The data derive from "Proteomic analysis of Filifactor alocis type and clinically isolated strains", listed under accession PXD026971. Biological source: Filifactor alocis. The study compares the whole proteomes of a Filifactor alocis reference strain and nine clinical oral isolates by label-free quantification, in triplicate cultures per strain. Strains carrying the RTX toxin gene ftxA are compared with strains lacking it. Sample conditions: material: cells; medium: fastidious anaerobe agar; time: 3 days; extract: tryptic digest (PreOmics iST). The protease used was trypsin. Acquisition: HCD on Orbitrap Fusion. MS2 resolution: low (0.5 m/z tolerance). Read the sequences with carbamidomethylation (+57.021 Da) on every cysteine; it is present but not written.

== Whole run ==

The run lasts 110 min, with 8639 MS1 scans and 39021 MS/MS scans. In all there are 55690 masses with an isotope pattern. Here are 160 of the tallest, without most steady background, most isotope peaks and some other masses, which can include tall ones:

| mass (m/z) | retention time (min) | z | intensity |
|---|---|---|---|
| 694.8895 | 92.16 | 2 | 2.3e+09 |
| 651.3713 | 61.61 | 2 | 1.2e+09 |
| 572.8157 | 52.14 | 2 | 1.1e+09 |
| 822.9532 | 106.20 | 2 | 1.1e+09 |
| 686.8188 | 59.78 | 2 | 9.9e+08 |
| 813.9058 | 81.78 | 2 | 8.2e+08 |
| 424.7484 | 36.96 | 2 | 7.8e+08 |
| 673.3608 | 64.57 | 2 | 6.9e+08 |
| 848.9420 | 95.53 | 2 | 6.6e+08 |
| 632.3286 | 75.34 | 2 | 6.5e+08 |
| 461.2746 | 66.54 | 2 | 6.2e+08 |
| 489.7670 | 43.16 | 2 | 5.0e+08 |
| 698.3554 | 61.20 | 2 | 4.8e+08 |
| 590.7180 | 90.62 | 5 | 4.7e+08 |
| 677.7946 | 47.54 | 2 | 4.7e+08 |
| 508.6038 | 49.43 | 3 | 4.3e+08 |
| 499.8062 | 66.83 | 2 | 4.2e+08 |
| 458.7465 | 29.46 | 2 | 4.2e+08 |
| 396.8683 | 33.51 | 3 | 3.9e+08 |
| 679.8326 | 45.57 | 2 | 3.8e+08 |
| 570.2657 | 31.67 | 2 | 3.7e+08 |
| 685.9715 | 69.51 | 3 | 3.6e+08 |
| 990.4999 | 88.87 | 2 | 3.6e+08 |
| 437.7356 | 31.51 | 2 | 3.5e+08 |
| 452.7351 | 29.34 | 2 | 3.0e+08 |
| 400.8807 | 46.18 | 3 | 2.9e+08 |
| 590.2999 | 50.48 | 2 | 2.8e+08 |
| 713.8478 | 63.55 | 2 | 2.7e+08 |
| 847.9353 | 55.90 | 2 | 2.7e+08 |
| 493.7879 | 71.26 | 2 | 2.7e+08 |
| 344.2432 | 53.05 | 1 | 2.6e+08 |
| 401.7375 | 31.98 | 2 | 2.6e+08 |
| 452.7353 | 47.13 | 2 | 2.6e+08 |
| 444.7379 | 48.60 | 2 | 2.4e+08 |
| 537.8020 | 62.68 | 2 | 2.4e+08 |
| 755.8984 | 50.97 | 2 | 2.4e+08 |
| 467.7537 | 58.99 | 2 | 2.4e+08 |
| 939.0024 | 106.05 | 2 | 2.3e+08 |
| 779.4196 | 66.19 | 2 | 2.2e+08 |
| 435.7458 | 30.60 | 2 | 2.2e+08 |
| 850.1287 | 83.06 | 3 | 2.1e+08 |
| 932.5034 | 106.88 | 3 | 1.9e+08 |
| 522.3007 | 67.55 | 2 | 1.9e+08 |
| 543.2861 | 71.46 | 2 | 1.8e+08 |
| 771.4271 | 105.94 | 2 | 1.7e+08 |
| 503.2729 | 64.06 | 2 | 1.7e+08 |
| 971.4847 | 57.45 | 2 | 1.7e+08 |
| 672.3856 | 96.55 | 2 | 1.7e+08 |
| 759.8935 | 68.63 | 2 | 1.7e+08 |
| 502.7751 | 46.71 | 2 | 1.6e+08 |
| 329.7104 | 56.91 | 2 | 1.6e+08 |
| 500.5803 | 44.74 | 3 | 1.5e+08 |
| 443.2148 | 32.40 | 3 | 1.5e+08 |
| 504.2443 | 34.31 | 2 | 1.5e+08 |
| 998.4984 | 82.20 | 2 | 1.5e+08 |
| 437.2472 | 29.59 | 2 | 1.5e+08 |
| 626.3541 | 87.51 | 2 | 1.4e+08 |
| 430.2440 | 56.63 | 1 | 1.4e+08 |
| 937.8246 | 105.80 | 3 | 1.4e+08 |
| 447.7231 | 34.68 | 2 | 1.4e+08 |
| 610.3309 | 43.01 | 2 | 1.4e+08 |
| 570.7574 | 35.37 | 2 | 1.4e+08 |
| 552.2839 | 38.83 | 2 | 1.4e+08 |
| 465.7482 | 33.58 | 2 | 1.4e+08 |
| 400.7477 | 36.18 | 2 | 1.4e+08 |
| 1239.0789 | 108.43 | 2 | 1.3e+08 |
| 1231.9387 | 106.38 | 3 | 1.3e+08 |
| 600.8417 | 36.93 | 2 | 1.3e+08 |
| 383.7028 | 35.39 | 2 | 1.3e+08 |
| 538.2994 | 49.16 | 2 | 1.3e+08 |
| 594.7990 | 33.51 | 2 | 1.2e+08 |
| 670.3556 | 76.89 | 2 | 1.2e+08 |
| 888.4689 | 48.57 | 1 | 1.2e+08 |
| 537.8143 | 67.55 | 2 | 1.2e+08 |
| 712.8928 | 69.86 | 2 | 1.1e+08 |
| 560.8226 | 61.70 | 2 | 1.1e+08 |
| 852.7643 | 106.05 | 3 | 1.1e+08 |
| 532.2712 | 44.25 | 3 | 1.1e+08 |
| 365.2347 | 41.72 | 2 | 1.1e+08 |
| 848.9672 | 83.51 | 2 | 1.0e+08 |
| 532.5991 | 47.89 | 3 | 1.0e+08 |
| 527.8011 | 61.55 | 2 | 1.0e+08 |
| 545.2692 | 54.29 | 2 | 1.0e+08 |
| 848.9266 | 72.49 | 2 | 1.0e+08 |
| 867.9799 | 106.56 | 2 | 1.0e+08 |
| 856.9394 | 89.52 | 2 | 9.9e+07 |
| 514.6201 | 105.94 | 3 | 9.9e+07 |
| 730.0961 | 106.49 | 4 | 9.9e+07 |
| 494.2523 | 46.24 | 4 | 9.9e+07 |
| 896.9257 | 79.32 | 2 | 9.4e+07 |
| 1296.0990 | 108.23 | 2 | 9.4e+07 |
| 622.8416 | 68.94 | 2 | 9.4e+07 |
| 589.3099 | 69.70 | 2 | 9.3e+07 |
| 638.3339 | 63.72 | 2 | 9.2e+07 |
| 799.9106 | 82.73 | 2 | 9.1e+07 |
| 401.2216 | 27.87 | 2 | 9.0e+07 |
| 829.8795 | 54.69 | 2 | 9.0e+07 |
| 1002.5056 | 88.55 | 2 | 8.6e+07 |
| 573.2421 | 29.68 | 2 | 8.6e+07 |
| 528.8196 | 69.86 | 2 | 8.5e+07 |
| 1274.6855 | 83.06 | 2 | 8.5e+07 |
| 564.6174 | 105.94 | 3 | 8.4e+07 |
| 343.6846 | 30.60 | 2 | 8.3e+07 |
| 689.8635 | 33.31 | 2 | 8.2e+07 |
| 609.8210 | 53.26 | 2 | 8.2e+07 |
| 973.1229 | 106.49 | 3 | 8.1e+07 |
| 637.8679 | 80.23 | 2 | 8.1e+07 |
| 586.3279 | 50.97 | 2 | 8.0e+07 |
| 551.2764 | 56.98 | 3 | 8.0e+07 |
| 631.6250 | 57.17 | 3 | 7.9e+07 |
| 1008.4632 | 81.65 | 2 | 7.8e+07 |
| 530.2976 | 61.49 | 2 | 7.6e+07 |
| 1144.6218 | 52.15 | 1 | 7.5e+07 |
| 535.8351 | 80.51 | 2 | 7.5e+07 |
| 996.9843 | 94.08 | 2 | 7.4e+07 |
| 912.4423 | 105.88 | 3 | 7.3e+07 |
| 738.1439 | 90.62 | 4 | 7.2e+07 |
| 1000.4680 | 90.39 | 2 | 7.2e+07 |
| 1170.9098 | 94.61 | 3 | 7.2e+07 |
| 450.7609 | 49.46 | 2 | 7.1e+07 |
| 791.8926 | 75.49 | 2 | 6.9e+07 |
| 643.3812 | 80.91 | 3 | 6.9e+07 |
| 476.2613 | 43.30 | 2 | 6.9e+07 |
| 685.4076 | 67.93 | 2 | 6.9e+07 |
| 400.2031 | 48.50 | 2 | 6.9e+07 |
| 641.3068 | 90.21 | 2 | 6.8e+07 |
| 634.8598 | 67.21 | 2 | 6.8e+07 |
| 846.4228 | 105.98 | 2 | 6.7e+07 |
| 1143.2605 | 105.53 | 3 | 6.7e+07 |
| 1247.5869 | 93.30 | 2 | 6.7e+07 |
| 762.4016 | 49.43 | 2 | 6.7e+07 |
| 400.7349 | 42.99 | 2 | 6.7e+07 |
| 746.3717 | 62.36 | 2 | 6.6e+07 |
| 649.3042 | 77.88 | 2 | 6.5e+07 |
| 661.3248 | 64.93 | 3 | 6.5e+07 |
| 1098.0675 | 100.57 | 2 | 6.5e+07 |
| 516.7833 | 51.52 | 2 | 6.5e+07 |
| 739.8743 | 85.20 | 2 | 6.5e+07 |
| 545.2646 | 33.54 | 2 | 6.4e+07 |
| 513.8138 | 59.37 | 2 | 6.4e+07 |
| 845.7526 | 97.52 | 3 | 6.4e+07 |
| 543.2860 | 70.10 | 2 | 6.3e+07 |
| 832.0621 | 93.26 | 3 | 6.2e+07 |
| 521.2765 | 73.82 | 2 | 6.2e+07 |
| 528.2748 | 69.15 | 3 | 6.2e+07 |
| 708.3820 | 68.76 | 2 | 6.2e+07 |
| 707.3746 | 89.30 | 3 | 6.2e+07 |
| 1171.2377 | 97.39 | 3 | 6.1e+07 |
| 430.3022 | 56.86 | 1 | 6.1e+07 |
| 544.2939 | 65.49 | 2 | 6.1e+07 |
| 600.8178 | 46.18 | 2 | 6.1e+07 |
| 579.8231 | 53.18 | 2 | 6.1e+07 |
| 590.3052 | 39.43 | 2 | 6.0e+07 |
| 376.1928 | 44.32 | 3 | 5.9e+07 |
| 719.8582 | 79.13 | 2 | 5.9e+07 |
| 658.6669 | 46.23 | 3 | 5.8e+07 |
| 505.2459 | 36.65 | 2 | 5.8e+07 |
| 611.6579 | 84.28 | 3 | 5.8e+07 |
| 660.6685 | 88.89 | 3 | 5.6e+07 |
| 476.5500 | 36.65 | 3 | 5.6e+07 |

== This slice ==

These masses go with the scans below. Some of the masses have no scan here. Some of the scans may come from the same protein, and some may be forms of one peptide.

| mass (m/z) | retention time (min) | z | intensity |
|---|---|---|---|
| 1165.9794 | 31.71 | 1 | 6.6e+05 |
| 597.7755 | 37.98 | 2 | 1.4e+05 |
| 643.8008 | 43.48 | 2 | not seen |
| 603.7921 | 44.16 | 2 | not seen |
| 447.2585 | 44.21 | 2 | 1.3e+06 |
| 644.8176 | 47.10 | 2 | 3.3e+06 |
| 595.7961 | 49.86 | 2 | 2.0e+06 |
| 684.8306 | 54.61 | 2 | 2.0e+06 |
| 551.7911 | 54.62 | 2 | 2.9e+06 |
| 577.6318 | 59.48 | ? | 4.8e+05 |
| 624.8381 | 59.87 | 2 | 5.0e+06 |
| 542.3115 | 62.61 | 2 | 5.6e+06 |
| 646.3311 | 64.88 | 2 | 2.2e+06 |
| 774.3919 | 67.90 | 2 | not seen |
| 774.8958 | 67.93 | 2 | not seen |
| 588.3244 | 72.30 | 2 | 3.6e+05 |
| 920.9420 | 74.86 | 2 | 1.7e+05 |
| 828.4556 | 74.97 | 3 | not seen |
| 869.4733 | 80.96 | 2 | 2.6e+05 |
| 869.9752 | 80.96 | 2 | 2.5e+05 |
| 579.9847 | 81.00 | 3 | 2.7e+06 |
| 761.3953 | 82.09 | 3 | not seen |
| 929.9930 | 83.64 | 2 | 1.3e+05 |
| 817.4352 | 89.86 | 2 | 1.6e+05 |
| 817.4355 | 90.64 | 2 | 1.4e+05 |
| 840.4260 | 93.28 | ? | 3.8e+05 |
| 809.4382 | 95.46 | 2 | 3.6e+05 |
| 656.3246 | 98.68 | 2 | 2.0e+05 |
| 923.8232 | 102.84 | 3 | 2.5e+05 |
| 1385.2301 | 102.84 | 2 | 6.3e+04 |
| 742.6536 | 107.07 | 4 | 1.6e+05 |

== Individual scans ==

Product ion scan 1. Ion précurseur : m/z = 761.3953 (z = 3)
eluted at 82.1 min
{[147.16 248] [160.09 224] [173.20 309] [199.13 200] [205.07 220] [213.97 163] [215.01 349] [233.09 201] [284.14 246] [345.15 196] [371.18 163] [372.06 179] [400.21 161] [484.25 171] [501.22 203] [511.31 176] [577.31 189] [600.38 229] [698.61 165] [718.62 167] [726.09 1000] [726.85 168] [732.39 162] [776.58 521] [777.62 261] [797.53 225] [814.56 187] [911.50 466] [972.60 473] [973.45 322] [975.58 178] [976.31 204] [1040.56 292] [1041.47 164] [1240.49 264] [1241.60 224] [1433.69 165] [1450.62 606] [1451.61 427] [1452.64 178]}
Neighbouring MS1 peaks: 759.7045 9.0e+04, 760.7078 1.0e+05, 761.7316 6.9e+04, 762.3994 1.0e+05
Match: MTVGENVTPISLENASELLHK
Assignment confidence: near certain
Next best: none
Protein: DNA repair protein RecN (recN, D6GSF0)
Assignments: y1 147.16 | y2 284.14 | y3++ 199.13 | y7 797.53 | y8 911.50 | y9 1040.56 | y10++ 577.31 | y11 1240.49 | y13 1450.62 | y13++ 726.09 | y14++ 776.58 | y18++ 976.31 | b2 233.09 | y13-NH3 1433.69 | b2-H2O 215.01 | b4-H2O 371.18 | a2 205.07 | y9 isotope 1041.47 | y11 isotope 1241.60 | y13 isotope 1451.61

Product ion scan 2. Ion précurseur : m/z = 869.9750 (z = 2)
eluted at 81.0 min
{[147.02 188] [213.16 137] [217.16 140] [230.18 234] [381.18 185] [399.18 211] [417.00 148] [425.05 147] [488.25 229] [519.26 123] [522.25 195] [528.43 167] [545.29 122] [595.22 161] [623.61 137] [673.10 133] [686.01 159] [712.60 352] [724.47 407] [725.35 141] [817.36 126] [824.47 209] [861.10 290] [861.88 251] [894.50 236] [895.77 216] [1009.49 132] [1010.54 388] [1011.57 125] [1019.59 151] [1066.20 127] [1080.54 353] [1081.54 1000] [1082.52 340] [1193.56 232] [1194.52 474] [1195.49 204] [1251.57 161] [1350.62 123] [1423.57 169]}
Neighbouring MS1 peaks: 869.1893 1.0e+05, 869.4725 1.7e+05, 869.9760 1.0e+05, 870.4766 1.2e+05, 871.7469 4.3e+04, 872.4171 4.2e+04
Match: ESVTQIADAVHVVLEK picked at isotope +1
Assignment confidence: near certain
Next best: none
Protein: Cell shape-determining protein MreB (mreB, D6GR72)
Assignments: y1 147.02 | y4 488.25 | y6 724.47 | y8 894.50 | y9 1009.49 | y10 1080.54 | y11 1193.56 | b2 217.16 | b4 417.00 | b5 545.29 | b4-H2O 399.18 | y6 isotope 725.35

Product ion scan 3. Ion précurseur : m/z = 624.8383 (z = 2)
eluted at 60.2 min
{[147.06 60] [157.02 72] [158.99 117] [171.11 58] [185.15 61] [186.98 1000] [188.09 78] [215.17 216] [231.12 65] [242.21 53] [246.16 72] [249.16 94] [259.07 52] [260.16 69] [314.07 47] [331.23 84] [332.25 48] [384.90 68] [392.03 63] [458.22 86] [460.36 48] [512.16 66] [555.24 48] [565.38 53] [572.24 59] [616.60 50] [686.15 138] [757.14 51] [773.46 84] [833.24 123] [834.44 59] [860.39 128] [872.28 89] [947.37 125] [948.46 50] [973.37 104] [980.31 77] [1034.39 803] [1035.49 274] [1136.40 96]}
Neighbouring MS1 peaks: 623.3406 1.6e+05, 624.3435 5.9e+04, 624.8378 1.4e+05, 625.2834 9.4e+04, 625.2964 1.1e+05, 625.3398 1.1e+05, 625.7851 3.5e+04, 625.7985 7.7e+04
Match: TISSSEALEALK
Assignment confidence: near certain
Next best: none
Protein: Cell shape-determining protein MreB (mreB, D6GR72)
Assignments: y1 147.06 | y2 260.16 | y3 331.23 | y4 460.36 | y7 773.46 | y8 860.39 | y9 947.37 | y10 1034.39 | b2 215.17 | y2-H2O 242.21 | y5-H2O 555.24 | y11-H2O++ 565.38 | b5-H2O 458.22 | a2 186.98 | y9 isotope 948.46 | y10 isotope 1035.49

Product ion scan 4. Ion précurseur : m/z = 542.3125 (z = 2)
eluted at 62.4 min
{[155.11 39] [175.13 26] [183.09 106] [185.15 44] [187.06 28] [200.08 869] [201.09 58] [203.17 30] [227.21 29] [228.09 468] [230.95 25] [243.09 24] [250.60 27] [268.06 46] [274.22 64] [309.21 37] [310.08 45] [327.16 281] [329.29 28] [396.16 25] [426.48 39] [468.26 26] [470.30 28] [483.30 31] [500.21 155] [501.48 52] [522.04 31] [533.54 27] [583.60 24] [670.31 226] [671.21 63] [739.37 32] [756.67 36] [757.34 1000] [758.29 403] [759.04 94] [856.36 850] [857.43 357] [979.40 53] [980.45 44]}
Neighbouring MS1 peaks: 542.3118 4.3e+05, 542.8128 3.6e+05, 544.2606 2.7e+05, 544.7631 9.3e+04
Match: NLVSGLPEVR
Assignment confidence: near certain
Next best: none
Protein: Cell shape-determining protein MreB (mreB, D6GR72)
Assignments: y1 175.13 | y2 274.22 | y4 500.21 | y6 670.31 | y7 757.34 | y8 856.36 | b2 228.09 | b3 327.16 | y7-H2O 739.37 | b3-H2O 309.21 | b3-NH3 310.08 | b4-H2O 396.16 | a2 200.08 | y6 isotope 671.21 | y7 isotope 758.29 | y8 isotope 857.43

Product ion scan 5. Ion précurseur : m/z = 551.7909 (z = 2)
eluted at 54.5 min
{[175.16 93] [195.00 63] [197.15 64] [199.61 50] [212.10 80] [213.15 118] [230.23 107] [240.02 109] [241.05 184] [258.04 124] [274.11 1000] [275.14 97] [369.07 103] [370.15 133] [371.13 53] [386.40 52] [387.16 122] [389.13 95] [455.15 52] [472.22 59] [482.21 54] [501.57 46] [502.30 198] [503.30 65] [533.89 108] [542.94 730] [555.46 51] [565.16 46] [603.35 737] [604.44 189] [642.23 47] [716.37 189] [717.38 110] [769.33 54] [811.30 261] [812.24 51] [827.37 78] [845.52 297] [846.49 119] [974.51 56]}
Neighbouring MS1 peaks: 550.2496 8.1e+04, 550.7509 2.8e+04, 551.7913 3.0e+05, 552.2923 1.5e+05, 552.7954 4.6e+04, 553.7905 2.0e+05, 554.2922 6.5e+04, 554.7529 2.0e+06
Match: QEEITLDVR
Assignment confidence: near certain
Next best: none
Protein: Cell shape-determining protein MreB (mreB, D6GR72)
Assignments: y1 175.16 | y2 274.11 | y3 389.13 | y4 502.30 | y5 603.35 | y6 716.37 | y7 845.52 | y8 974.51 | b2 258.04 | b3 387.16 | y7-H2O 827.37 | b2-H2O 240.02 | b2-NH3 241.05 | b3-H2O 369.07 | b3-NH3 370.15 | b4-H2O 482.21 | b7-H2O 811.30 | a2 230.23 | a4 472.22 | prec-H2O++ 542.94 | y4 isotope 503.30 | y5 isotope 604.44 | y6 isotope 717.38 | y7 isotope 846.49

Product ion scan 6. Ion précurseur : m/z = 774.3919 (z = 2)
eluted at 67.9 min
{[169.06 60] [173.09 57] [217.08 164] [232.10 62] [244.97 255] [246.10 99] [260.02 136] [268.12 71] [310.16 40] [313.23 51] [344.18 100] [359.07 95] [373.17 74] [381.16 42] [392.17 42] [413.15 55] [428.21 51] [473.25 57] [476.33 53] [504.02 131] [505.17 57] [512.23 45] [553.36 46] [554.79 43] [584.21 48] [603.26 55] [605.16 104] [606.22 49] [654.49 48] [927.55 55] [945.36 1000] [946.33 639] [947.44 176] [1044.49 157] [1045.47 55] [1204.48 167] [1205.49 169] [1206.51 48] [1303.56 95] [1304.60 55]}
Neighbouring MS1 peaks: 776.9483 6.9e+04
Match: IMVCVPSGVTEVEK
Assignment confidence: near certain
Next best: none
Protein: Cell shape-determining protein MreB (mreB, D6GR72)
Assignments: y5 605.16 | y7++ 381.16 | y9 945.36 | y9++ 473.25 | y11 1204.48 | y12 1303.56 | b2 244.97 | b3 344.18 | b5 603.26 | y9-H2O 927.55 | a2 217.08 | a4 476.33 | y4 or b4 504.02 | y10 or b10 1044.49 | y5 isotope 606.22 | y9 isotope 946.33 | y12 isotope 1304.60

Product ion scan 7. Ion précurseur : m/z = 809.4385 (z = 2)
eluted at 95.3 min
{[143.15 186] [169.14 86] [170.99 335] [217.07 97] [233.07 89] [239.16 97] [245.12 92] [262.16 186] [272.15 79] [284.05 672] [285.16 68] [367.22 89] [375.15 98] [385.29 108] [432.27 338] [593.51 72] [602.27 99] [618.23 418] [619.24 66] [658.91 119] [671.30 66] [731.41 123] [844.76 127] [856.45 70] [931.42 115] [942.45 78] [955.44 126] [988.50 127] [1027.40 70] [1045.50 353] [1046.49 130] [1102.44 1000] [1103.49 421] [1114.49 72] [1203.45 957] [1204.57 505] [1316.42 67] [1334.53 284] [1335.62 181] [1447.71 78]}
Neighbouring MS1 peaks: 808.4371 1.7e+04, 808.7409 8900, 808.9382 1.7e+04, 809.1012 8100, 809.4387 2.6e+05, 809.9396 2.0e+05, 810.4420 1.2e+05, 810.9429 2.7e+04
Match: GILMTGGGSLLWGLDK
Assignment confidence: near certain
Next best: none
Protein: Cell shape-determining protein MreB (mreB, D6GR72)
Assignments: y2 262.16 | y3 375.15 | y4 432.27 | y5 618.23 | y6 731.41 | y8 931.42 | y9 988.50 | y10 1045.50 | y11 1102.44 | y12 1203.45 | y13 1334.53 | y14 1447.71 | b2 170.99 | b3 284.05 | y2-NH3 245.12 | y10-H2O 1027.40 | y12-H2O++ 593.51 | y13-H2O 1316.42 | y13-H2O++ 658.91 | a2 143.15 | a7 or y12++ 602.27 | y5 isotope 619.24 | y10 isotope 1046.49 | y11 isotope 1103.49 | y12 isotope 1204.57 | y13 isotope 1335.62

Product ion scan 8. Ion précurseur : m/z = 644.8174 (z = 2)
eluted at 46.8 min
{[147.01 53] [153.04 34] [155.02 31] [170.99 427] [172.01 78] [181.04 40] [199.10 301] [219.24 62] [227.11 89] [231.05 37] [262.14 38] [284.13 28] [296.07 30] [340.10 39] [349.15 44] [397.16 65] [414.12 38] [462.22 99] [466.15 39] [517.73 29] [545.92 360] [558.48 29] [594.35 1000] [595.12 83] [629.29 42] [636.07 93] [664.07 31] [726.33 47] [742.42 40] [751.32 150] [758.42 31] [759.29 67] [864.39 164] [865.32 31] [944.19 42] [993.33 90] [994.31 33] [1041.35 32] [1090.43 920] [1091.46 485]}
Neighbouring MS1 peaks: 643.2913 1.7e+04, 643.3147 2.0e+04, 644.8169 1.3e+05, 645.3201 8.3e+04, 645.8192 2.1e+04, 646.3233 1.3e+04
Match: TPPELSSDISDK
Assignment confidence: near certain
Next best: none
Protein: Cell shape-determining protein MreB (mreB, D6GR72)
Assignments: y1 147.01 | y2 262.14 | y3 349.15 | y4 462.22 | y7 751.32 | y8 864.39 | y9 993.33 | y10 1090.43 | y10++ 545.92 | y11++ 594.35 | b2 199.10 | b3 296.07 | b2-H2O 181.04 | a2 170.99 | a4 397.16 | prec-H2O++ 636.07 | y8 isotope 865.32 | y9 isotope 994.31 | y10 isotope 1091.46

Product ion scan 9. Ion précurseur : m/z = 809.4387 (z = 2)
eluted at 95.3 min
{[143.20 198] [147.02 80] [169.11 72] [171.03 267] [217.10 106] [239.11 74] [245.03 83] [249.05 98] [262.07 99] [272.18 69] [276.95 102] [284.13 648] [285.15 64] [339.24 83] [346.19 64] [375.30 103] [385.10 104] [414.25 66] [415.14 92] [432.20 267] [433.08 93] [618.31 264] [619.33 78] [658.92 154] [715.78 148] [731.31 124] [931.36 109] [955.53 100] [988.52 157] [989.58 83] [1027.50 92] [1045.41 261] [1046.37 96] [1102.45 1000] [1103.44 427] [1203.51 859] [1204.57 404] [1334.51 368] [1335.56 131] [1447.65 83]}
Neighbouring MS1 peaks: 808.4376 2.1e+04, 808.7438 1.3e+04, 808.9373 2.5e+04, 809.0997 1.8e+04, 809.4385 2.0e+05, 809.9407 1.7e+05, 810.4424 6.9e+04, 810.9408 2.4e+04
Same precursor as scan 7 and at about the same time. Recurring here: scan 7's y6, y8, y9, y10, y11, y12, y13 and y14.
Match: GILMTGGGSLLWGLDK
Assignment confidence: near certain
Next best: none
Protein: Cell shape-determining protein MreB (mreB, D6GR72)
Assignments: y1 147.02 | y2 262.07 | y3 375.30 | y4 432.20 | y5 618.31 | y6 731.31 | y8 931.36 | y9 988.52 | y10 1045.41 | y11 1102.45 | y12 1203.51 | y13 1334.51 | y14 1447.65 | b2 171.03 | b3 284.13 | b4 415.14 | y2-NH3 245.03 | y4-H2O 414.25 | y10-H2O 1027.50 | y13-H2O++ 658.92 | a2 143.20 | y4 isotope 433.08 | y5 isotope 619.33 | y9 isotope 989.58 | y10 isotope 1046.37 | y11 isotope 1103.44 | y12 isotope 1204.57 | y13 isotope 1335.56

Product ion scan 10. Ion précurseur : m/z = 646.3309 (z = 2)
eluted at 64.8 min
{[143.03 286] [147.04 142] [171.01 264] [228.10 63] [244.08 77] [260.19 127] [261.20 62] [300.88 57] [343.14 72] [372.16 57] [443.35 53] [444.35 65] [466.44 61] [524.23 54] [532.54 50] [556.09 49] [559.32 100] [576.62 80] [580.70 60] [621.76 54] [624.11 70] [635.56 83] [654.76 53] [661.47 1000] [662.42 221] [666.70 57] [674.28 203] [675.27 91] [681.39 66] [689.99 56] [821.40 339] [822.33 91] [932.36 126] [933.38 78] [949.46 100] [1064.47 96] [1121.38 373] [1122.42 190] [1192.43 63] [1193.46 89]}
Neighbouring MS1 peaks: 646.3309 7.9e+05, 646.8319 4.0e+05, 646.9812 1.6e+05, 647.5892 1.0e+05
Match: VAGDQFDDALIK
Assignment confidence: near certain
Next best: none
Protein: Cell shape-determining protein MreB (mreB, D6GR72)
Assignments: y1 147.04 | y2 260.19 | y4 444.35 | y5 559.32 | y6 674.28 | y7 821.40 | y8 949.46 | y9 1064.47 | y10 1121.38 | y11 1192.43 | b2 171.01 | b3 228.10 | b4 343.14 | y8-NH3 932.36 | a2 143.03 | y6 isotope 675.27 | y7 isotope 822.33 | y8-NH3 isotope 933.38 | y10 isotope 1122.42

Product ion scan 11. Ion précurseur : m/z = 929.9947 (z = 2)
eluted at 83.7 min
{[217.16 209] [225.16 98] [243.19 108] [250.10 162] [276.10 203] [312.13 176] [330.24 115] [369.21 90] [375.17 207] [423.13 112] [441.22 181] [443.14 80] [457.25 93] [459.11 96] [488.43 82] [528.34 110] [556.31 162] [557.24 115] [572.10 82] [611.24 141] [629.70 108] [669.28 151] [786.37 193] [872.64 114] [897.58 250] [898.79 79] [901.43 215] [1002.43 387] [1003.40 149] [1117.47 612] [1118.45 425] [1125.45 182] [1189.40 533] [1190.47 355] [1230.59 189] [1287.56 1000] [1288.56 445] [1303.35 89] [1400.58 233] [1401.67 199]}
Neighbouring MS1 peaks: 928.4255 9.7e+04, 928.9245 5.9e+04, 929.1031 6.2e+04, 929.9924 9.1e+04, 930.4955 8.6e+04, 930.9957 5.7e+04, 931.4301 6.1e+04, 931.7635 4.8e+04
Match: ELSEIGIDTDGQLIVTR
Assignment confidence: near certain
Next best: none
Protein: DNA repair protein RecN (recN, D6GSF0)
Assignments: y2 276.10 | y3 375.17 | y4 488.43 | y7 786.37 | y8 901.43 | y9 1002.43 | y10 1117.47 | y11 1230.59 | y12 1287.56 | y13 1400.58 | b2 243.19 | b3 330.24 | b4 459.11 | b5 572.10 | b2-H2O 225.16 | b3-H2O 312.13 | b4-H2O 441.22 | b6-H2O 611.24 | y9 isotope 1003.40 | y10 isotope 1118.45 | y12 isotope 1288.56 | y13 isotope 1401.67

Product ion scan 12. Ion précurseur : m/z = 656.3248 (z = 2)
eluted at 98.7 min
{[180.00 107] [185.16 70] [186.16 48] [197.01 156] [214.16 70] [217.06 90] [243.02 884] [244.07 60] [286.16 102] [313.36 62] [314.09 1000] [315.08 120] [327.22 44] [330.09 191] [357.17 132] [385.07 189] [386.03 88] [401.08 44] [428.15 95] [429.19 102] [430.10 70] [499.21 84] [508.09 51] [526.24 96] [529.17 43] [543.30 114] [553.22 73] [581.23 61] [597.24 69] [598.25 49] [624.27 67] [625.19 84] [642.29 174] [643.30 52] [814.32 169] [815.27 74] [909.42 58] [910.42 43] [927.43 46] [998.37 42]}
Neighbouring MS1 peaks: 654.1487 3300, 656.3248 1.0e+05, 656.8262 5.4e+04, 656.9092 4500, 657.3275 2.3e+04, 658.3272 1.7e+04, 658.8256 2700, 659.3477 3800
Match: unknown

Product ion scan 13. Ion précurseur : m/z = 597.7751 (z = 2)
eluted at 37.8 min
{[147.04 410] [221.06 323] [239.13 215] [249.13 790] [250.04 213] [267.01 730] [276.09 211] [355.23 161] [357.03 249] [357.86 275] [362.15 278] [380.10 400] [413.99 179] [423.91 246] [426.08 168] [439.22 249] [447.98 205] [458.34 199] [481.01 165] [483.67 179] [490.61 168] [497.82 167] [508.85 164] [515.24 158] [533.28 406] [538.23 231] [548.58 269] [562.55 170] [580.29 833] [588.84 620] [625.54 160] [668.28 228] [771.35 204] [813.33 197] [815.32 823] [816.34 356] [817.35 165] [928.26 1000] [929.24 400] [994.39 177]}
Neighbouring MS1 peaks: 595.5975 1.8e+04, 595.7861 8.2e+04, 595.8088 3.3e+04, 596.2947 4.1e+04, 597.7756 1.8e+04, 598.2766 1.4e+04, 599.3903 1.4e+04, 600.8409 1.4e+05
Match: EHLFNDYEK
Assignment confidence: near certain
Next best: none
Protein: YARHG domain-containing protein (HMPREF0389_01409, D6GTH1)
Assignments: y1 147.04 | y2 276.09 | y3 439.22 | y5 668.28 | y6 815.32 | y7 928.26 | y8++ 533.28 | b2 267.01 | b3 380.10 | b2-H2O 249.13 | b3-H2O 362.15 | a2 239.13 | prec-H2O++ 588.84 | y6 isotope 816.34 | y7 isotope 929.24

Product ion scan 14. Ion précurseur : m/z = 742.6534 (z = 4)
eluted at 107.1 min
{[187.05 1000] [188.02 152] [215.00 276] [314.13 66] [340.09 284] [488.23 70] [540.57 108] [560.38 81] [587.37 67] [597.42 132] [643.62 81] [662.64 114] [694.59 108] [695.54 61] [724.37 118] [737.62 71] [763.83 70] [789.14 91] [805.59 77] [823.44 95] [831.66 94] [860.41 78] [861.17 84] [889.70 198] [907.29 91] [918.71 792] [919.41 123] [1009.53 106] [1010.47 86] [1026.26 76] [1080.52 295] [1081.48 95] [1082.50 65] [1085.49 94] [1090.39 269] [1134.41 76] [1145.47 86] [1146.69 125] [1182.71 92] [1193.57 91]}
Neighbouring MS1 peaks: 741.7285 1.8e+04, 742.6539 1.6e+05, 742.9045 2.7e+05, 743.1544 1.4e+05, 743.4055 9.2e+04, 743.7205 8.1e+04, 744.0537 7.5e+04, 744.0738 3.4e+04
Match: TISSSEALEALKESVTQIADAVHVVLEK
Assignment confidence: near certain
Next best: none
Protein: Cell shape-determining protein MreB (mreB, D6GR72)
Assignments: y4 488.23 | y5 587.37 | y6 724.37 | y7 823.44 | y9 1009.53 | y10 1080.52 | y11 1193.57 | y11++ 597.42 | y20++ 1090.39 | y21++ 1146.69 | y23+++ 831.66 | y25+++ 889.70 | y26+++ 918.71 | b2 215.00 | b11-NH3 1085.49 | a2 187.05 | y9 isotope 1010.47 | y10 isotope 1081.48

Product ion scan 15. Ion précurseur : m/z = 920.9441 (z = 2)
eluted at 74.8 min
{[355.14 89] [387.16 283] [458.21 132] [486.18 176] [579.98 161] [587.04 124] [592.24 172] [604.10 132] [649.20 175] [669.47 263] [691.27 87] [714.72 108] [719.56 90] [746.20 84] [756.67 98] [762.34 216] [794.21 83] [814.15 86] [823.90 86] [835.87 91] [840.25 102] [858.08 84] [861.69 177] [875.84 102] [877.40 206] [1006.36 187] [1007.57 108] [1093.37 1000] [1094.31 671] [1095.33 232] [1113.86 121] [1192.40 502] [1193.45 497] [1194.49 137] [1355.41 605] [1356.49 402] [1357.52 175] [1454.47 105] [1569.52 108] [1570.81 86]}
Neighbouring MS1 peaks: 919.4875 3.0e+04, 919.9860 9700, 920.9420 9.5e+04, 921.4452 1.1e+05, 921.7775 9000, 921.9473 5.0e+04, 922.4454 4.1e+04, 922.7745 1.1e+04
Match: TGIDVYVSEDAVSCVAR
Assignment confidence: near certain
Next best: none
Protein: Cell shape-determining protein MreB (mreB, D6GR72)
Assignments: y5 592.24 | y6 691.27 | y7 762.34 | y8 877.40 | y9 1006.36 | y10 1093.37 | y11 1192.40 | y12 1355.41 | y13 1454.47 | y14 1569.52 | b4 387.16 | b5 486.18 | b6 649.20 | a5 458.21 | y10 isotope 1094.31 | y12 isotope 1356.49

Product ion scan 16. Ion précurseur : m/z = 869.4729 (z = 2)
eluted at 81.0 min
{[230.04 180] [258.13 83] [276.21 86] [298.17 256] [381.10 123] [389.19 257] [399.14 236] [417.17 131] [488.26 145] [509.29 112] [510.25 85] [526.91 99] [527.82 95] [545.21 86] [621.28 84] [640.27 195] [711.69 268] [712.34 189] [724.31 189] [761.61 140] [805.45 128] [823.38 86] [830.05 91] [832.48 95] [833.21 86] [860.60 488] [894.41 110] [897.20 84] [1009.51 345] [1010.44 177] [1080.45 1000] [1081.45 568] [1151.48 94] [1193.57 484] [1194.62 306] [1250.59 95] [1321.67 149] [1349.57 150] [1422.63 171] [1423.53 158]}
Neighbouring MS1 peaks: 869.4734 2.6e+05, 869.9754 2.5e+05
Against scan 14, this peptide measures about 1229.65 Da lighter. Recurring here: scan 14's y4, y6, y7, y9, y10 and y11.
Match: ESVTQIADAVHVVLEK
Assignment confidence: near certain
Next best: none
Protein: Cell shape-determining protein MreB (mreB, D6GR72)
Assignments: y2 276.21 | y3 389.19 | y4 488.26 | y6 724.31 | y7 823.38 | y8 894.41 | y9 1009.51 | y10 1080.45 | y11 1193.57 | y12 1321.67 | y13 1422.63 | y14++ 761.61 | b4 417.17 | b5 545.21 | b11 1151.48 | b12 1250.59 | b13 1349.57 | y2-H2O 258.13 | y7-H2O 805.45 | b3-H2O 298.17 | b4-H2O 399.14 | b6-H2O 640.27 | b7-NH3 or y13++ 712.34 | prec-H2O++ 860.60 | y9 isotope 1010.44 | y10 isotope 1081.45 | y11 isotope 1194.62 | y13 isotope 1423.53

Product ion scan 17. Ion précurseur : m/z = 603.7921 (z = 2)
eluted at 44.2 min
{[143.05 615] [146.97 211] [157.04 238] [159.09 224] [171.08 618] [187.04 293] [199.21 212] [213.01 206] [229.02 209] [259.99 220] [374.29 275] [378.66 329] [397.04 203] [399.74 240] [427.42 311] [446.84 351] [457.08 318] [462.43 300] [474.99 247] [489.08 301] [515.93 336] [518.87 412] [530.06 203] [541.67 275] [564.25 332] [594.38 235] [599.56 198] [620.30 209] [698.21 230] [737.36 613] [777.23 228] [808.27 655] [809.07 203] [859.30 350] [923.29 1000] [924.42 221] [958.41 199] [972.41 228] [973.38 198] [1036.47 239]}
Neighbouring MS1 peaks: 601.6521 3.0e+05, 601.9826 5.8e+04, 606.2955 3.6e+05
Match: AVIDATM(+15.99)DAGAR
Assignment confidence: near certain
Next best: none
Protein: Cell shape-determining protein MreB (mreB, D6GR72)
Assignments: y4 374.29 | y5 489.08 | y7 737.36 | y8 808.27 | y9 923.29 | y9++ 462.43 | y10 1036.47 | y10++ 518.87 | b2 171.08 | y1-H2O 157.04 | y2-NH3 229.02 | a2 143.05 | y9 isotope 924.42

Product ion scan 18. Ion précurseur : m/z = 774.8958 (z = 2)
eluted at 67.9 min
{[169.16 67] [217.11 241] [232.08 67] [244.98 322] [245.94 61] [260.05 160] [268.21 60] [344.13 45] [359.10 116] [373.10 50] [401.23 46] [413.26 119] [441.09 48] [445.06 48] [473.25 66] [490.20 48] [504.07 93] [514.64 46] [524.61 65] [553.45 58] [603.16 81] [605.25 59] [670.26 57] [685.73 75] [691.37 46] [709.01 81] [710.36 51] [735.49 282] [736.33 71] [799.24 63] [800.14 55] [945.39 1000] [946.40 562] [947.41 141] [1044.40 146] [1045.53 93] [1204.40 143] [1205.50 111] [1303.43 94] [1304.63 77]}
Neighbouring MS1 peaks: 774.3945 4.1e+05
Match: IMVCVPSGVTEVEK picked at isotope +1
Assignment confidence: very likely
Next best: none
Protein: Cell shape-determining protein MreB (mreB, D6GR72)
Assignments: y5 605.25 | y9 945.39 | y9++ 473.25 | y11 1204.40 | y12 1303.43 | b2 244.98 | b3 344.13 | b5 603.16 | y13-H2O++ 709.01 | a2 217.11 | b4 or y4 504.07 | y10 or b10 1044.40 | y9 isotope 946.40 | y11 isotope 1205.50

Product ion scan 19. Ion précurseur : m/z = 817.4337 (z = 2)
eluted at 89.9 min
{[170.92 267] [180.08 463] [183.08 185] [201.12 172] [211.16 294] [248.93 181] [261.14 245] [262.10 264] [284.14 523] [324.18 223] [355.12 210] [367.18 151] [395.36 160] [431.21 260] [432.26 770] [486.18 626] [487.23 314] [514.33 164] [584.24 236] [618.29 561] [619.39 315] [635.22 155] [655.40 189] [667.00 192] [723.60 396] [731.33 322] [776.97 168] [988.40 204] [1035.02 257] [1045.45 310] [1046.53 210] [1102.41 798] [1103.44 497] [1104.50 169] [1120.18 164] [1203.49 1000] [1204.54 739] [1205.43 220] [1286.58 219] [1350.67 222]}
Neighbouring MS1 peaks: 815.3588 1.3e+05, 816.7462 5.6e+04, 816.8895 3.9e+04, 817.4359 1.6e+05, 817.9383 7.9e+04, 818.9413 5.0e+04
Against scan 9, the neutral mass is about 15.99 Da heavier. Shared peaks include scan 9's y2, y4, y5, y6, y9, y10, y11 and y12. Shifted by that mass: scan 9's b4 to 431.21, y13 to 1350.67.
Match: GILM(+15.99)TGGGSLLWGLDK
Assignment confidence: near certain
Next best: none
Protein: Cell shape-determining protein MreB (mreB, D6GR72)
Assignments: y2 262.10 | y4 432.26 | y5 618.29 | y6 731.33 | y9 988.40 | y10 1045.45 | y11 1102.41 | y12 1203.49 | y13 1350.67 | b2 170.92 | b3 284.14 | b4 431.21 | y13-H2O++ 667.00 | b5-H2O or y10-H2O++ 514.33 | y10 isotope 1046.53 | y11 isotope 1103.44 | y12 isotope 1204.54

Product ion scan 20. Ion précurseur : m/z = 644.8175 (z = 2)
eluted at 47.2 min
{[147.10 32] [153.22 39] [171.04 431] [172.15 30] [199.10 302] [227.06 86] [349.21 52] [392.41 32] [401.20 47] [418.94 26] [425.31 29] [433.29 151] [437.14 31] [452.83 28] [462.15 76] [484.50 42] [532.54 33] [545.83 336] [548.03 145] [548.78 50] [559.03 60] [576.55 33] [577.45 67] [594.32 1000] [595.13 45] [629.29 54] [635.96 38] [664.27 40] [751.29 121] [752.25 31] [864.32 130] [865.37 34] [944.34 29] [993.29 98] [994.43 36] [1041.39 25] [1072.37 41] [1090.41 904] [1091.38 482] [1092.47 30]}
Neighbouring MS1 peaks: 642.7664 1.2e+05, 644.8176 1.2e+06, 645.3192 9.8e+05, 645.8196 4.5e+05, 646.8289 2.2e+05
Same precursor as scan 8 and at about the same time. The peaks in common include that scan's y3, y4, y7, y8, y9, y10, y10++ and y11++.
Match: TPPELSSDISDK
Assignment confidence: near certain
Next best: none
Protein: Cell shape-determining protein MreB (mreB, D6GR72)
Assignments: y1 147.10 | y3 349.21 | y4 462.15 | y5 577.45 | y6 664.27 | y7 751.29 | y8 864.32 | y9 993.29 | y10 1090.41 | y10++ 545.83 | y11++ 594.32 | b2 199.10 | b4 425.31 | y10-H2O 1072.37 | a2 171.04 | prec-H2O++ 635.96 | y7 isotope 752.25 | y8 isotope 865.37 | y9 isotope 994.43 | y10 isotope 1091.38

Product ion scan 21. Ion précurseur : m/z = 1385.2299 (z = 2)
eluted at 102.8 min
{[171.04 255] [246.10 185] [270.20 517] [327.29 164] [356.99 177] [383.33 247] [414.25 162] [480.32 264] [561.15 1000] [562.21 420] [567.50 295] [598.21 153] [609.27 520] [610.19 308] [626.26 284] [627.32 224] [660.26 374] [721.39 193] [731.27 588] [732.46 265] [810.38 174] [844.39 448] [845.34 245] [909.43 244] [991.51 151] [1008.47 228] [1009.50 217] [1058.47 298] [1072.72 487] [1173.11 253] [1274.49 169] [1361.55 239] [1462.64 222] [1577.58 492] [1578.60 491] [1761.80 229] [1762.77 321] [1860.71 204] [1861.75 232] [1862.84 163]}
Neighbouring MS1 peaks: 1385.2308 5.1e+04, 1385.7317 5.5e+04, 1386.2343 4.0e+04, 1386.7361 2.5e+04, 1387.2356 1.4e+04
Match: GIVLNEPSVVAIDTSTDTILAVGEEAR
Assignment confidence: near certain
Next best: none
Protein: Cell shape-determining protein MreB (mreB, D6GR72)
Assignments: y2 246.10 | y5 561.15 | y6 660.26 | y7 731.27 | y8 844.39 | y10 1058.47 | y12 1274.49 | y13 1361.55 | y14 1462.64 | y15 1577.58 | y17 1761.80 | y18 1860.71 | y21++ 1072.72 | b2 171.04 | b3 270.20 | b4 383.33 | b6 626.26 | b8 810.38 | b9 909.43 | b10 1008.47 | b5-NH3 480.32 | b6-NH3 609.27 | b10-NH3 991.51 | a6 598.21 | y5 isotope 562.21 | y7 isotope 732.46 | y8 isotope 845.34 | y15 isotope 1578.60 | y18 isotope 1861.75

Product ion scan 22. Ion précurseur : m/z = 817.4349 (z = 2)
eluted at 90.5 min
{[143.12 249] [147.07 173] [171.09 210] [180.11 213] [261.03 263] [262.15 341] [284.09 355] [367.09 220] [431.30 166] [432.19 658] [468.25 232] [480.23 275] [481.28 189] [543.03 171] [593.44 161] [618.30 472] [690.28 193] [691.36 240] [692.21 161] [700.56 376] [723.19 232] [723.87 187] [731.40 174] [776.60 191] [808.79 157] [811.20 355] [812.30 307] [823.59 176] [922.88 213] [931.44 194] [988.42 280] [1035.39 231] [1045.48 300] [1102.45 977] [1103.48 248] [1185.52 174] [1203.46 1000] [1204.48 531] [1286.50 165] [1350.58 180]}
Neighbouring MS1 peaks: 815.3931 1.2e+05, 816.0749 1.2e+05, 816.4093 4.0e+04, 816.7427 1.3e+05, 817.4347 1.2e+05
Same precursor as scan 19. The peaks in common include scan 19's y4, y5, y6, y9, y10, y11, y12 and y13.
Match: GILM(+15.99)TGGGSLLWGLDK
Assignment confidence: near certain
Next best: none
Protein: Cell shape-determining protein MreB (mreB, D6GR72)
Assignments: y1 147.07 | y2 262.15 | y4 432.19 | y5 618.30 | y6 731.40 | y8 931.44 | y9 988.42 | y10 1045.48 | y11 1102.45 | y12 1203.46 | y13 1350.58 | b2 171.09 | b3 284.09 | b4 431.30 | y12-H2O 1185.52 | y12-H2O++ 593.44 | a2 143.12 | y11 isotope 1103.48 | y12 isotope 1204.48

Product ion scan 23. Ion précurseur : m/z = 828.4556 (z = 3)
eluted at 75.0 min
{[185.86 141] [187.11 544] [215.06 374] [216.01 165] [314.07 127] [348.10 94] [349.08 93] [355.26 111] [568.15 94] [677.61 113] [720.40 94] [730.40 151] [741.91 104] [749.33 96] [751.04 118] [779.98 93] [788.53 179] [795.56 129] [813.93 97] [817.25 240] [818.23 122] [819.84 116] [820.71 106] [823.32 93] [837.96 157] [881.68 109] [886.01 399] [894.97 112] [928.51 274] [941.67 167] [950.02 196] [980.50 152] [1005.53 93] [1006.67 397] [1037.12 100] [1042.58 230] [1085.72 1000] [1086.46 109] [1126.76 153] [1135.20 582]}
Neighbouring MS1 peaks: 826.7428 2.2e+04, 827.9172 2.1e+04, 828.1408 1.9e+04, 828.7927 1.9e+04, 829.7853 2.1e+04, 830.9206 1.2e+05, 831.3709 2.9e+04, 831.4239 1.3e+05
Match: unidentified

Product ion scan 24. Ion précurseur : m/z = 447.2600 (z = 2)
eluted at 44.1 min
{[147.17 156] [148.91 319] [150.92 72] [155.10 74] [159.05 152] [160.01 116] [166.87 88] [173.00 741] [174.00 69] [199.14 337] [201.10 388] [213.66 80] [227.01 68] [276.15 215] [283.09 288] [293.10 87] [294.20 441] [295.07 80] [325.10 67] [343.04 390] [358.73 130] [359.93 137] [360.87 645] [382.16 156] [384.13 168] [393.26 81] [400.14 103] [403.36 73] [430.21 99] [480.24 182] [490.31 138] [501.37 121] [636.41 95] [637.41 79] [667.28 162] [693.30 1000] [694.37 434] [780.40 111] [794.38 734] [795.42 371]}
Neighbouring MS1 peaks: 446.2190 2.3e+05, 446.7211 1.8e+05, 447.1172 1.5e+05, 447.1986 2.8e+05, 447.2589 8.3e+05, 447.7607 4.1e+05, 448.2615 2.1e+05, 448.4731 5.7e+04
Match: VTGGVSVFK
Assignment confidence: near certain
Next best: none
Protein: Cell shape-determining protein MreB (mreB, D6GR72)
Assignments: y1 147.17 | y2 294.20 | y3 393.26 | y4 480.24 | y6 636.41 | y7 693.30 | y8 794.38 | b2 201.10 | b6 501.37 | y2-H2O 276.15 | a2 173.00 | y7 isotope 694.37 | y8 isotope 795.42

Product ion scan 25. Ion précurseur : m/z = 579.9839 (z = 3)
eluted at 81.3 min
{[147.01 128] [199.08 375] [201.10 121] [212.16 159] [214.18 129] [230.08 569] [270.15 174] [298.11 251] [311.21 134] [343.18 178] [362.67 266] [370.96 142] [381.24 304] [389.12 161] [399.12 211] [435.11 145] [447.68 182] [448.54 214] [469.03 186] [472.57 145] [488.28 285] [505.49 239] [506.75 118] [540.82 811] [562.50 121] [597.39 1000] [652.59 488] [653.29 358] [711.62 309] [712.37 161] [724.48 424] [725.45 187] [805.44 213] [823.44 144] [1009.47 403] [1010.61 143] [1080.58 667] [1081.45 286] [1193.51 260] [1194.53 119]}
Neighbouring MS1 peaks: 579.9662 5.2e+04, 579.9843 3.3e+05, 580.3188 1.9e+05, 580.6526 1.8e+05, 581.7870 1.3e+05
Same neutral mass as scan 16, in a different charge state and at about the same time. The peaks in common include that scan's y3, y4, y6, y7, y9, y10 and y11.
Match: ESVTQIADAVHVVLEK
Assignment confidence: near certain
Next best: none
Protein: Cell shape-determining protein MreB (mreB, D6GR72)
Assignments: y1 147.01 | y3 389.12 | y4 488.28 | y6 724.48 | y6++ 362.67 | y7 823.44 | y8++ 447.68 | y9 1009.47 | y9++ 505.49 | y10 1080.58 | y10++ 540.82 | y11 1193.51 | y11++ 597.39 | y13++ 711.62 | y12-H2O++ 652.59 | b2-H2O 199.08 | b3-H2O 298.11 | b4-H2O 399.12 | y7-H2O or y15++ 805.44 | y6 isotope 725.45 | y9 isotope 1010.61 | y10 isotope 1081.45 | y11 isotope 1194.53

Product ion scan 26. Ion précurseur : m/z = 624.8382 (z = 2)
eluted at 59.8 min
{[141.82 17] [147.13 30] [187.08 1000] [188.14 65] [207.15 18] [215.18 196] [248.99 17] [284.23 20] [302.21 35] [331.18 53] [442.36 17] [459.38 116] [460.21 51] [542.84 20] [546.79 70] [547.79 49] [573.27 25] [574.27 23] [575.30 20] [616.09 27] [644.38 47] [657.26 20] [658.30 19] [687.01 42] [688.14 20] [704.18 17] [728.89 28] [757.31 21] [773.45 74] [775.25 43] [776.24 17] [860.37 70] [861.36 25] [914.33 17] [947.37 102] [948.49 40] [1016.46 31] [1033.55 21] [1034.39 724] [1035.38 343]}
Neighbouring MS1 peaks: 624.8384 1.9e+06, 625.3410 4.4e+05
The same precursor as scan 3 and at about the same time. The peaks in common include scan 3's b2, y1, y3, y7, y8, y9 and y10.
Match: TISSSEALEALK
Assignment confidence: near certain
Next best: none
Protein: Cell shape-determining protein MreB (mreB, D6GR72)
Assignments: y1 147.13 | y3 331.18 | y5 573.27 | y6 644.38 | y7 773.45 | y8 860.37 | y9 947.37 | y10 1034.39 | b2 215.18 | b3 302.21 | y10-H2O 1016.46 | a2 187.08 | y8 isotope 861.36 | y9 isotope 948.49 | y10 isotope 1035.38

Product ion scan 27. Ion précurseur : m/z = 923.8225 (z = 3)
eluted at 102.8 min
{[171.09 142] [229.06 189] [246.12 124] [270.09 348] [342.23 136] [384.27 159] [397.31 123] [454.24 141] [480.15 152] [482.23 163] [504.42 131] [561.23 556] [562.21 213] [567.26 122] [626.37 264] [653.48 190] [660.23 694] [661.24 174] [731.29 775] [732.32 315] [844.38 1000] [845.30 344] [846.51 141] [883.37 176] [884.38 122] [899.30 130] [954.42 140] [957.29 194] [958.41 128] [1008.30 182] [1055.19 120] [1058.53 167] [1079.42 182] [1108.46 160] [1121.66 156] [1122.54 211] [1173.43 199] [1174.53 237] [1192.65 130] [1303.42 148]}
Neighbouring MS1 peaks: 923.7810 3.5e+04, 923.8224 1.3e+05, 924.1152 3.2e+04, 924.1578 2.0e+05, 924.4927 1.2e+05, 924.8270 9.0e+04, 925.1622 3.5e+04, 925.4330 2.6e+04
Same neutral mass as scan 21, at another charge and at about the same time. Shared peaks include scan 21's b6, b10, y2, y5, y6, y7, y8 and y10.
Match: GIVLNEPSVVAIDTSTDTILAVGEEAR
Assignment confidence: near certain
Next best: none
Protein: Cell shape-determining protein MreB (mreB, D6GR72)
Assignments: y2 246.12 | y5 561.23 | y6 660.23 | y7 731.29 | y8 844.38 | y9 957.29 | y10 1058.53 | y11 1173.43 | b2 171.09 | b3 270.09 | b6 626.37 | b10 1008.30 | b11 1079.42 | b12 1192.65 | y2-NH3 229.06 | b5-NH3 480.15 | b12-H2O 1174.53 | b19-H2O++ 954.42 | y5 isotope 562.21 | y6 isotope 661.24 | y7 isotope 732.32 | y8 isotope 845.30 | y9 isotope 958.41

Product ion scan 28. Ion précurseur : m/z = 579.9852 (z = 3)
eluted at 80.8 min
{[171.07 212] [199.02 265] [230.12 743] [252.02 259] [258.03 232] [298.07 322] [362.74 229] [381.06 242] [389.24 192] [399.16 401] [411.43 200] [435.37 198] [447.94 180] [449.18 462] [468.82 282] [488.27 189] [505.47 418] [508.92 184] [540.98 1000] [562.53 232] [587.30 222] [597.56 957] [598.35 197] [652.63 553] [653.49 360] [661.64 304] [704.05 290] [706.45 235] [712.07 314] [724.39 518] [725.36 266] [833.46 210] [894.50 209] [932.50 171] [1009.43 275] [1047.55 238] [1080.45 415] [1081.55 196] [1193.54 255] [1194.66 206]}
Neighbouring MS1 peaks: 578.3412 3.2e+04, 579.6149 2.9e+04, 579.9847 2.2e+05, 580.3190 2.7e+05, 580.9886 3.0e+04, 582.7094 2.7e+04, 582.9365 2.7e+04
Same neutral mass as scan 16, in a different charge state and at about the same time. The peaks in common include that scan's y3, y4, y6, y8, y9, y10 and y11.
Match: ESVTQIADAVHVVLEK
Assignment confidence: near certain
Next best: none
Protein: Cell shape-determining protein MreB (mreB, D6GR72)
Assignments: y3 389.24 | y4 488.27 | y5 587.30 | y6 724.39 | y6++ 362.74 | y8 894.50 | y8++ 447.94 | y9 1009.43 | y9++ 505.47 | y10 1080.45 | y10++ 540.98 | y11 1193.54 | y11++ 597.56 | y12++ 661.64 | y13++ 712.07 | y2-H2O 258.03 | y6-H2O 706.45 | b2-H2O 199.02 | b3-H2O 298.07 | b9-H2O++ 449.18 | y6 isotope 725.36 | y10 isotope 1081.55 | y11 isotope 1194.66

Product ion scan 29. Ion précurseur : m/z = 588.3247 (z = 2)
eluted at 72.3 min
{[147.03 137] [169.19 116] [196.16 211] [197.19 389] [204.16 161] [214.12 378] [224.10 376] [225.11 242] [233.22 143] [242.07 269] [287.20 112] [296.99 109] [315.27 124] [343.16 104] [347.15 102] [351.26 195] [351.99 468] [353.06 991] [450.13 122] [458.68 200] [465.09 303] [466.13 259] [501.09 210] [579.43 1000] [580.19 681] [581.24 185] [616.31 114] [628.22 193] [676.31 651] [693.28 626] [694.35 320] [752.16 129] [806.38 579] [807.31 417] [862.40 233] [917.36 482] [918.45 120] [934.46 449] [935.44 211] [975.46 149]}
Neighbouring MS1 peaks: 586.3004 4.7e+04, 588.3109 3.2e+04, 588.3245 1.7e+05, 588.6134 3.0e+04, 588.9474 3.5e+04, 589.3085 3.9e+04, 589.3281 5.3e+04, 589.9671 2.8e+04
Match: QLQLLDNFGK
Assignment confidence: near certain
Next best: none
Protein: DNA repair protein RecN (recN, D6GSF0)
Assignments: y1 147.03 | y2 204.16 | y3 351.26 | y4 465.09 | y5 580.19 | y6 693.28 | y6++ 347.15 | y7 806.38 | y8 934.46 | b2 242.07 | y6-NH3 676.31 | y8-H2O++ 458.68 | b2-H2O 224.10 | b3-NH3 353.06 | a2 214.12 | prec-H2O++ 579.43 | y5 isotope 581.24 | y6 isotope 694.35 | y8 isotope 935.44

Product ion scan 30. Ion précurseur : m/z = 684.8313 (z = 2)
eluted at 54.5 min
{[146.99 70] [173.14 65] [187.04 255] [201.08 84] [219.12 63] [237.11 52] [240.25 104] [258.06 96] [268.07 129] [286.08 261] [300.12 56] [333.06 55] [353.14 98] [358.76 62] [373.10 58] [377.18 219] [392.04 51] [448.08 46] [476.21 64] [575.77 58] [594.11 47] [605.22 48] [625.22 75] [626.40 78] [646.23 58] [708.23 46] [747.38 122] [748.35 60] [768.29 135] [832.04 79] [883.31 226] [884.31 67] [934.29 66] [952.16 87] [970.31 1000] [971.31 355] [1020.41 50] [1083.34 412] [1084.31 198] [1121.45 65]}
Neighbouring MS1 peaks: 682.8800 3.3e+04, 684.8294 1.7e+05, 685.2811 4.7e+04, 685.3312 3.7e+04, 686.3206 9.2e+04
Match: EGVISDYEVTEK
Assignment confidence: near certain
Next best: none
Protein: Cell shape-determining protein MreB (mreB, D6GR72)
Assignments: y1 146.99 | y3 377.18 | y4 476.21 | y5 605.22 | y6 768.29 | y7 883.31 | y8 970.31 | y9 1083.34 | b2 187.04 | b3 286.08 | b3-H2O 268.07 | a3 or y2-H2O 258.06 | y7 isotope 884.31 | y8 isotope 971.31 | y9 isotope 1084.31

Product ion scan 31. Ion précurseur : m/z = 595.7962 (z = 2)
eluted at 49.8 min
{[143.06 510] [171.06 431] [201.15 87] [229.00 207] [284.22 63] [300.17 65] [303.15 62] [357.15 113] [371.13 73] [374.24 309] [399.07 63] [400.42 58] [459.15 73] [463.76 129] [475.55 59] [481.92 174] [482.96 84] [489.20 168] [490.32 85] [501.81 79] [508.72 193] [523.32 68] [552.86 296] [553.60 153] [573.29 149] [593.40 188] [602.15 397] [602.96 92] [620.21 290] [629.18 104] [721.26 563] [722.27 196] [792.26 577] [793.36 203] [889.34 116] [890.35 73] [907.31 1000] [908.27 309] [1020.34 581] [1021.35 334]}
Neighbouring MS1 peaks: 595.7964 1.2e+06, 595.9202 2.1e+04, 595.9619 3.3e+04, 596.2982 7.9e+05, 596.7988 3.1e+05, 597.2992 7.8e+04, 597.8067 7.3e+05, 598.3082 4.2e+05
Relative to scan 17, the neutral mass is about 15.99 Da lighter. Shared peaks include scan 17's b2, y4 and y5. Moved by the same mass: that scan's y7 to 721.26, y8 to 792.26, y9 to 907.31, y10 to 1020.34.
Match: AVIDATMDAGAR
Assignment confidence: near certain
Next best: none
Protein: Cell shape-determining protein MreB (mreB, D6GR72)
Assignments: y3 303.15 | y4 374.24 | y5 489.20 | y6 620.21 | y7 721.26 | y8 792.26 | y9 907.31 | y10 1020.34 | b2 171.06 | b3 284.22 | b4 399.07 | y2-NH3 229.00 | y4-NH3 357.15 | y9-H2O 889.34 | y10-H2O++ 501.81 | a2 143.06 | a4 371.13 | y7 isotope 722.27 | y8 isotope 793.36 | y9 isotope 908.27 | y10 isotope 1021.35

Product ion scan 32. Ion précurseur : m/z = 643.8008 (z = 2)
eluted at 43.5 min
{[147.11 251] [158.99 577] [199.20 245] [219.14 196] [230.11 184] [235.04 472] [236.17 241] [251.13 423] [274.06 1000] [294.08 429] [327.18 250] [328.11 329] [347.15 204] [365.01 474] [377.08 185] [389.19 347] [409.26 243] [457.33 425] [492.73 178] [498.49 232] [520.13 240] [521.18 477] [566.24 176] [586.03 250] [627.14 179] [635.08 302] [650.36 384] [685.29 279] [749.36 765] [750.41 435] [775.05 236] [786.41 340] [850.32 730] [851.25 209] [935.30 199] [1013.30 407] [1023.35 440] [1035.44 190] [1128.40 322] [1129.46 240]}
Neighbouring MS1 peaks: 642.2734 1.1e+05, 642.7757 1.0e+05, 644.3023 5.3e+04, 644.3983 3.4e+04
Match: no peptide assigned

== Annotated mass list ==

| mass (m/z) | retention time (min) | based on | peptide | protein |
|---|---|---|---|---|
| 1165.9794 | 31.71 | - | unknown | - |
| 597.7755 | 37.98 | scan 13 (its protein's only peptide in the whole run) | EHLFNDYEK | YARHG domain-containing protein (D6GTH1) (rests on one peptide) |
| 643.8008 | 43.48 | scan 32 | unknown | - |
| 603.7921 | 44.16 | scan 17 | AVIDATM(+15.99)DAGAR | mreB |
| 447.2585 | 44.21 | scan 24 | VTGGVSVFK | mreB |
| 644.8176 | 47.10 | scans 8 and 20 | TPPELSSDISDK | mreB |
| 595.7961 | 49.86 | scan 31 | AVIDATMDAGAR | mreB |
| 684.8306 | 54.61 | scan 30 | EGVISDYEVTEK | mreB |
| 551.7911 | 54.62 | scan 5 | QEEITLDVR | mreB |
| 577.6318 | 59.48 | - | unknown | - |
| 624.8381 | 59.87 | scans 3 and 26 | TISSSEALEALK | mreB |
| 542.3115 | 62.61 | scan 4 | NLVSGLPEVR | mreB |
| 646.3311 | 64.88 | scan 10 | VAGDQFDDALIK | mreB |
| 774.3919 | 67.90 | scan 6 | IMVCVPSGVTEVEK | mreB |
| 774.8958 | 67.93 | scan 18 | IMVCVPSGVTEVEK picked at isotope +1 | mreB |
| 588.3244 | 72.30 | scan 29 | QLQLLDNFGK | recN |
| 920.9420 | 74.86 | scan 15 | TGIDVYVSEDAVSCVAR | mreB |
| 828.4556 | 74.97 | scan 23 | unknown | - |
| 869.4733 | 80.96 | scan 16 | ESVTQIADAVHVVLEK | mreB |
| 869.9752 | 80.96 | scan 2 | ESVTQIADAVHVVLEK picked at isotope +1 | mreB |
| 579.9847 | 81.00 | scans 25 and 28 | ESVTQIADAVHVVLEK | mreB |
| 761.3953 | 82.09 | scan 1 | MTVGENVTPISLENASELLHK | recN |
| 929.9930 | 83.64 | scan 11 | ELSEIGIDTDGQLIVTR | recN |
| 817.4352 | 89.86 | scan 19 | GILM(+15.99)TGGGSLLWGLDK | mreB |
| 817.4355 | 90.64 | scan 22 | GILM(+15.99)TGGGSLLWGLDK | mreB |
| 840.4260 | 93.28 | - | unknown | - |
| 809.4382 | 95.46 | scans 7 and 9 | GILMTGGGSLLWGLDK | mreB |
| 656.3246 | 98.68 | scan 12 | unknown | - |
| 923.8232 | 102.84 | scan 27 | GIVLNEPSVVAIDTSTDTILAVGEEAR | mreB |
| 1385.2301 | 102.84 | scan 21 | GIVLNEPSVVAIDTSTDTILAVGEEAR | mreB |
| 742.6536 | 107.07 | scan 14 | TISSSEALEALKESVTQIADAVHVVLEK | mreB |

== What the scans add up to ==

- Scans 1, 11 and 29: 3 peptides of DNA repair protein RecN (recN, D6GSF0). These scans cover residues 78-94, 141-150 and 533-553 of its 561 residues.
- Scans 2, 3, 4, 5, 6, 7, 8, 9, 10, 14, 15, 16, 17, 18, 19, 20, 21, 22, 24, 25, 26, 27, 28, 30 and 31: 14 peptides of Cell shape-determining protein MreB (mreB, D6GR72). These scans cover residues 24-50, 68-79, 88-96, 102-115, 117-128, 181-192, 221-229, 232-297 and 303-319 of its 339 residues.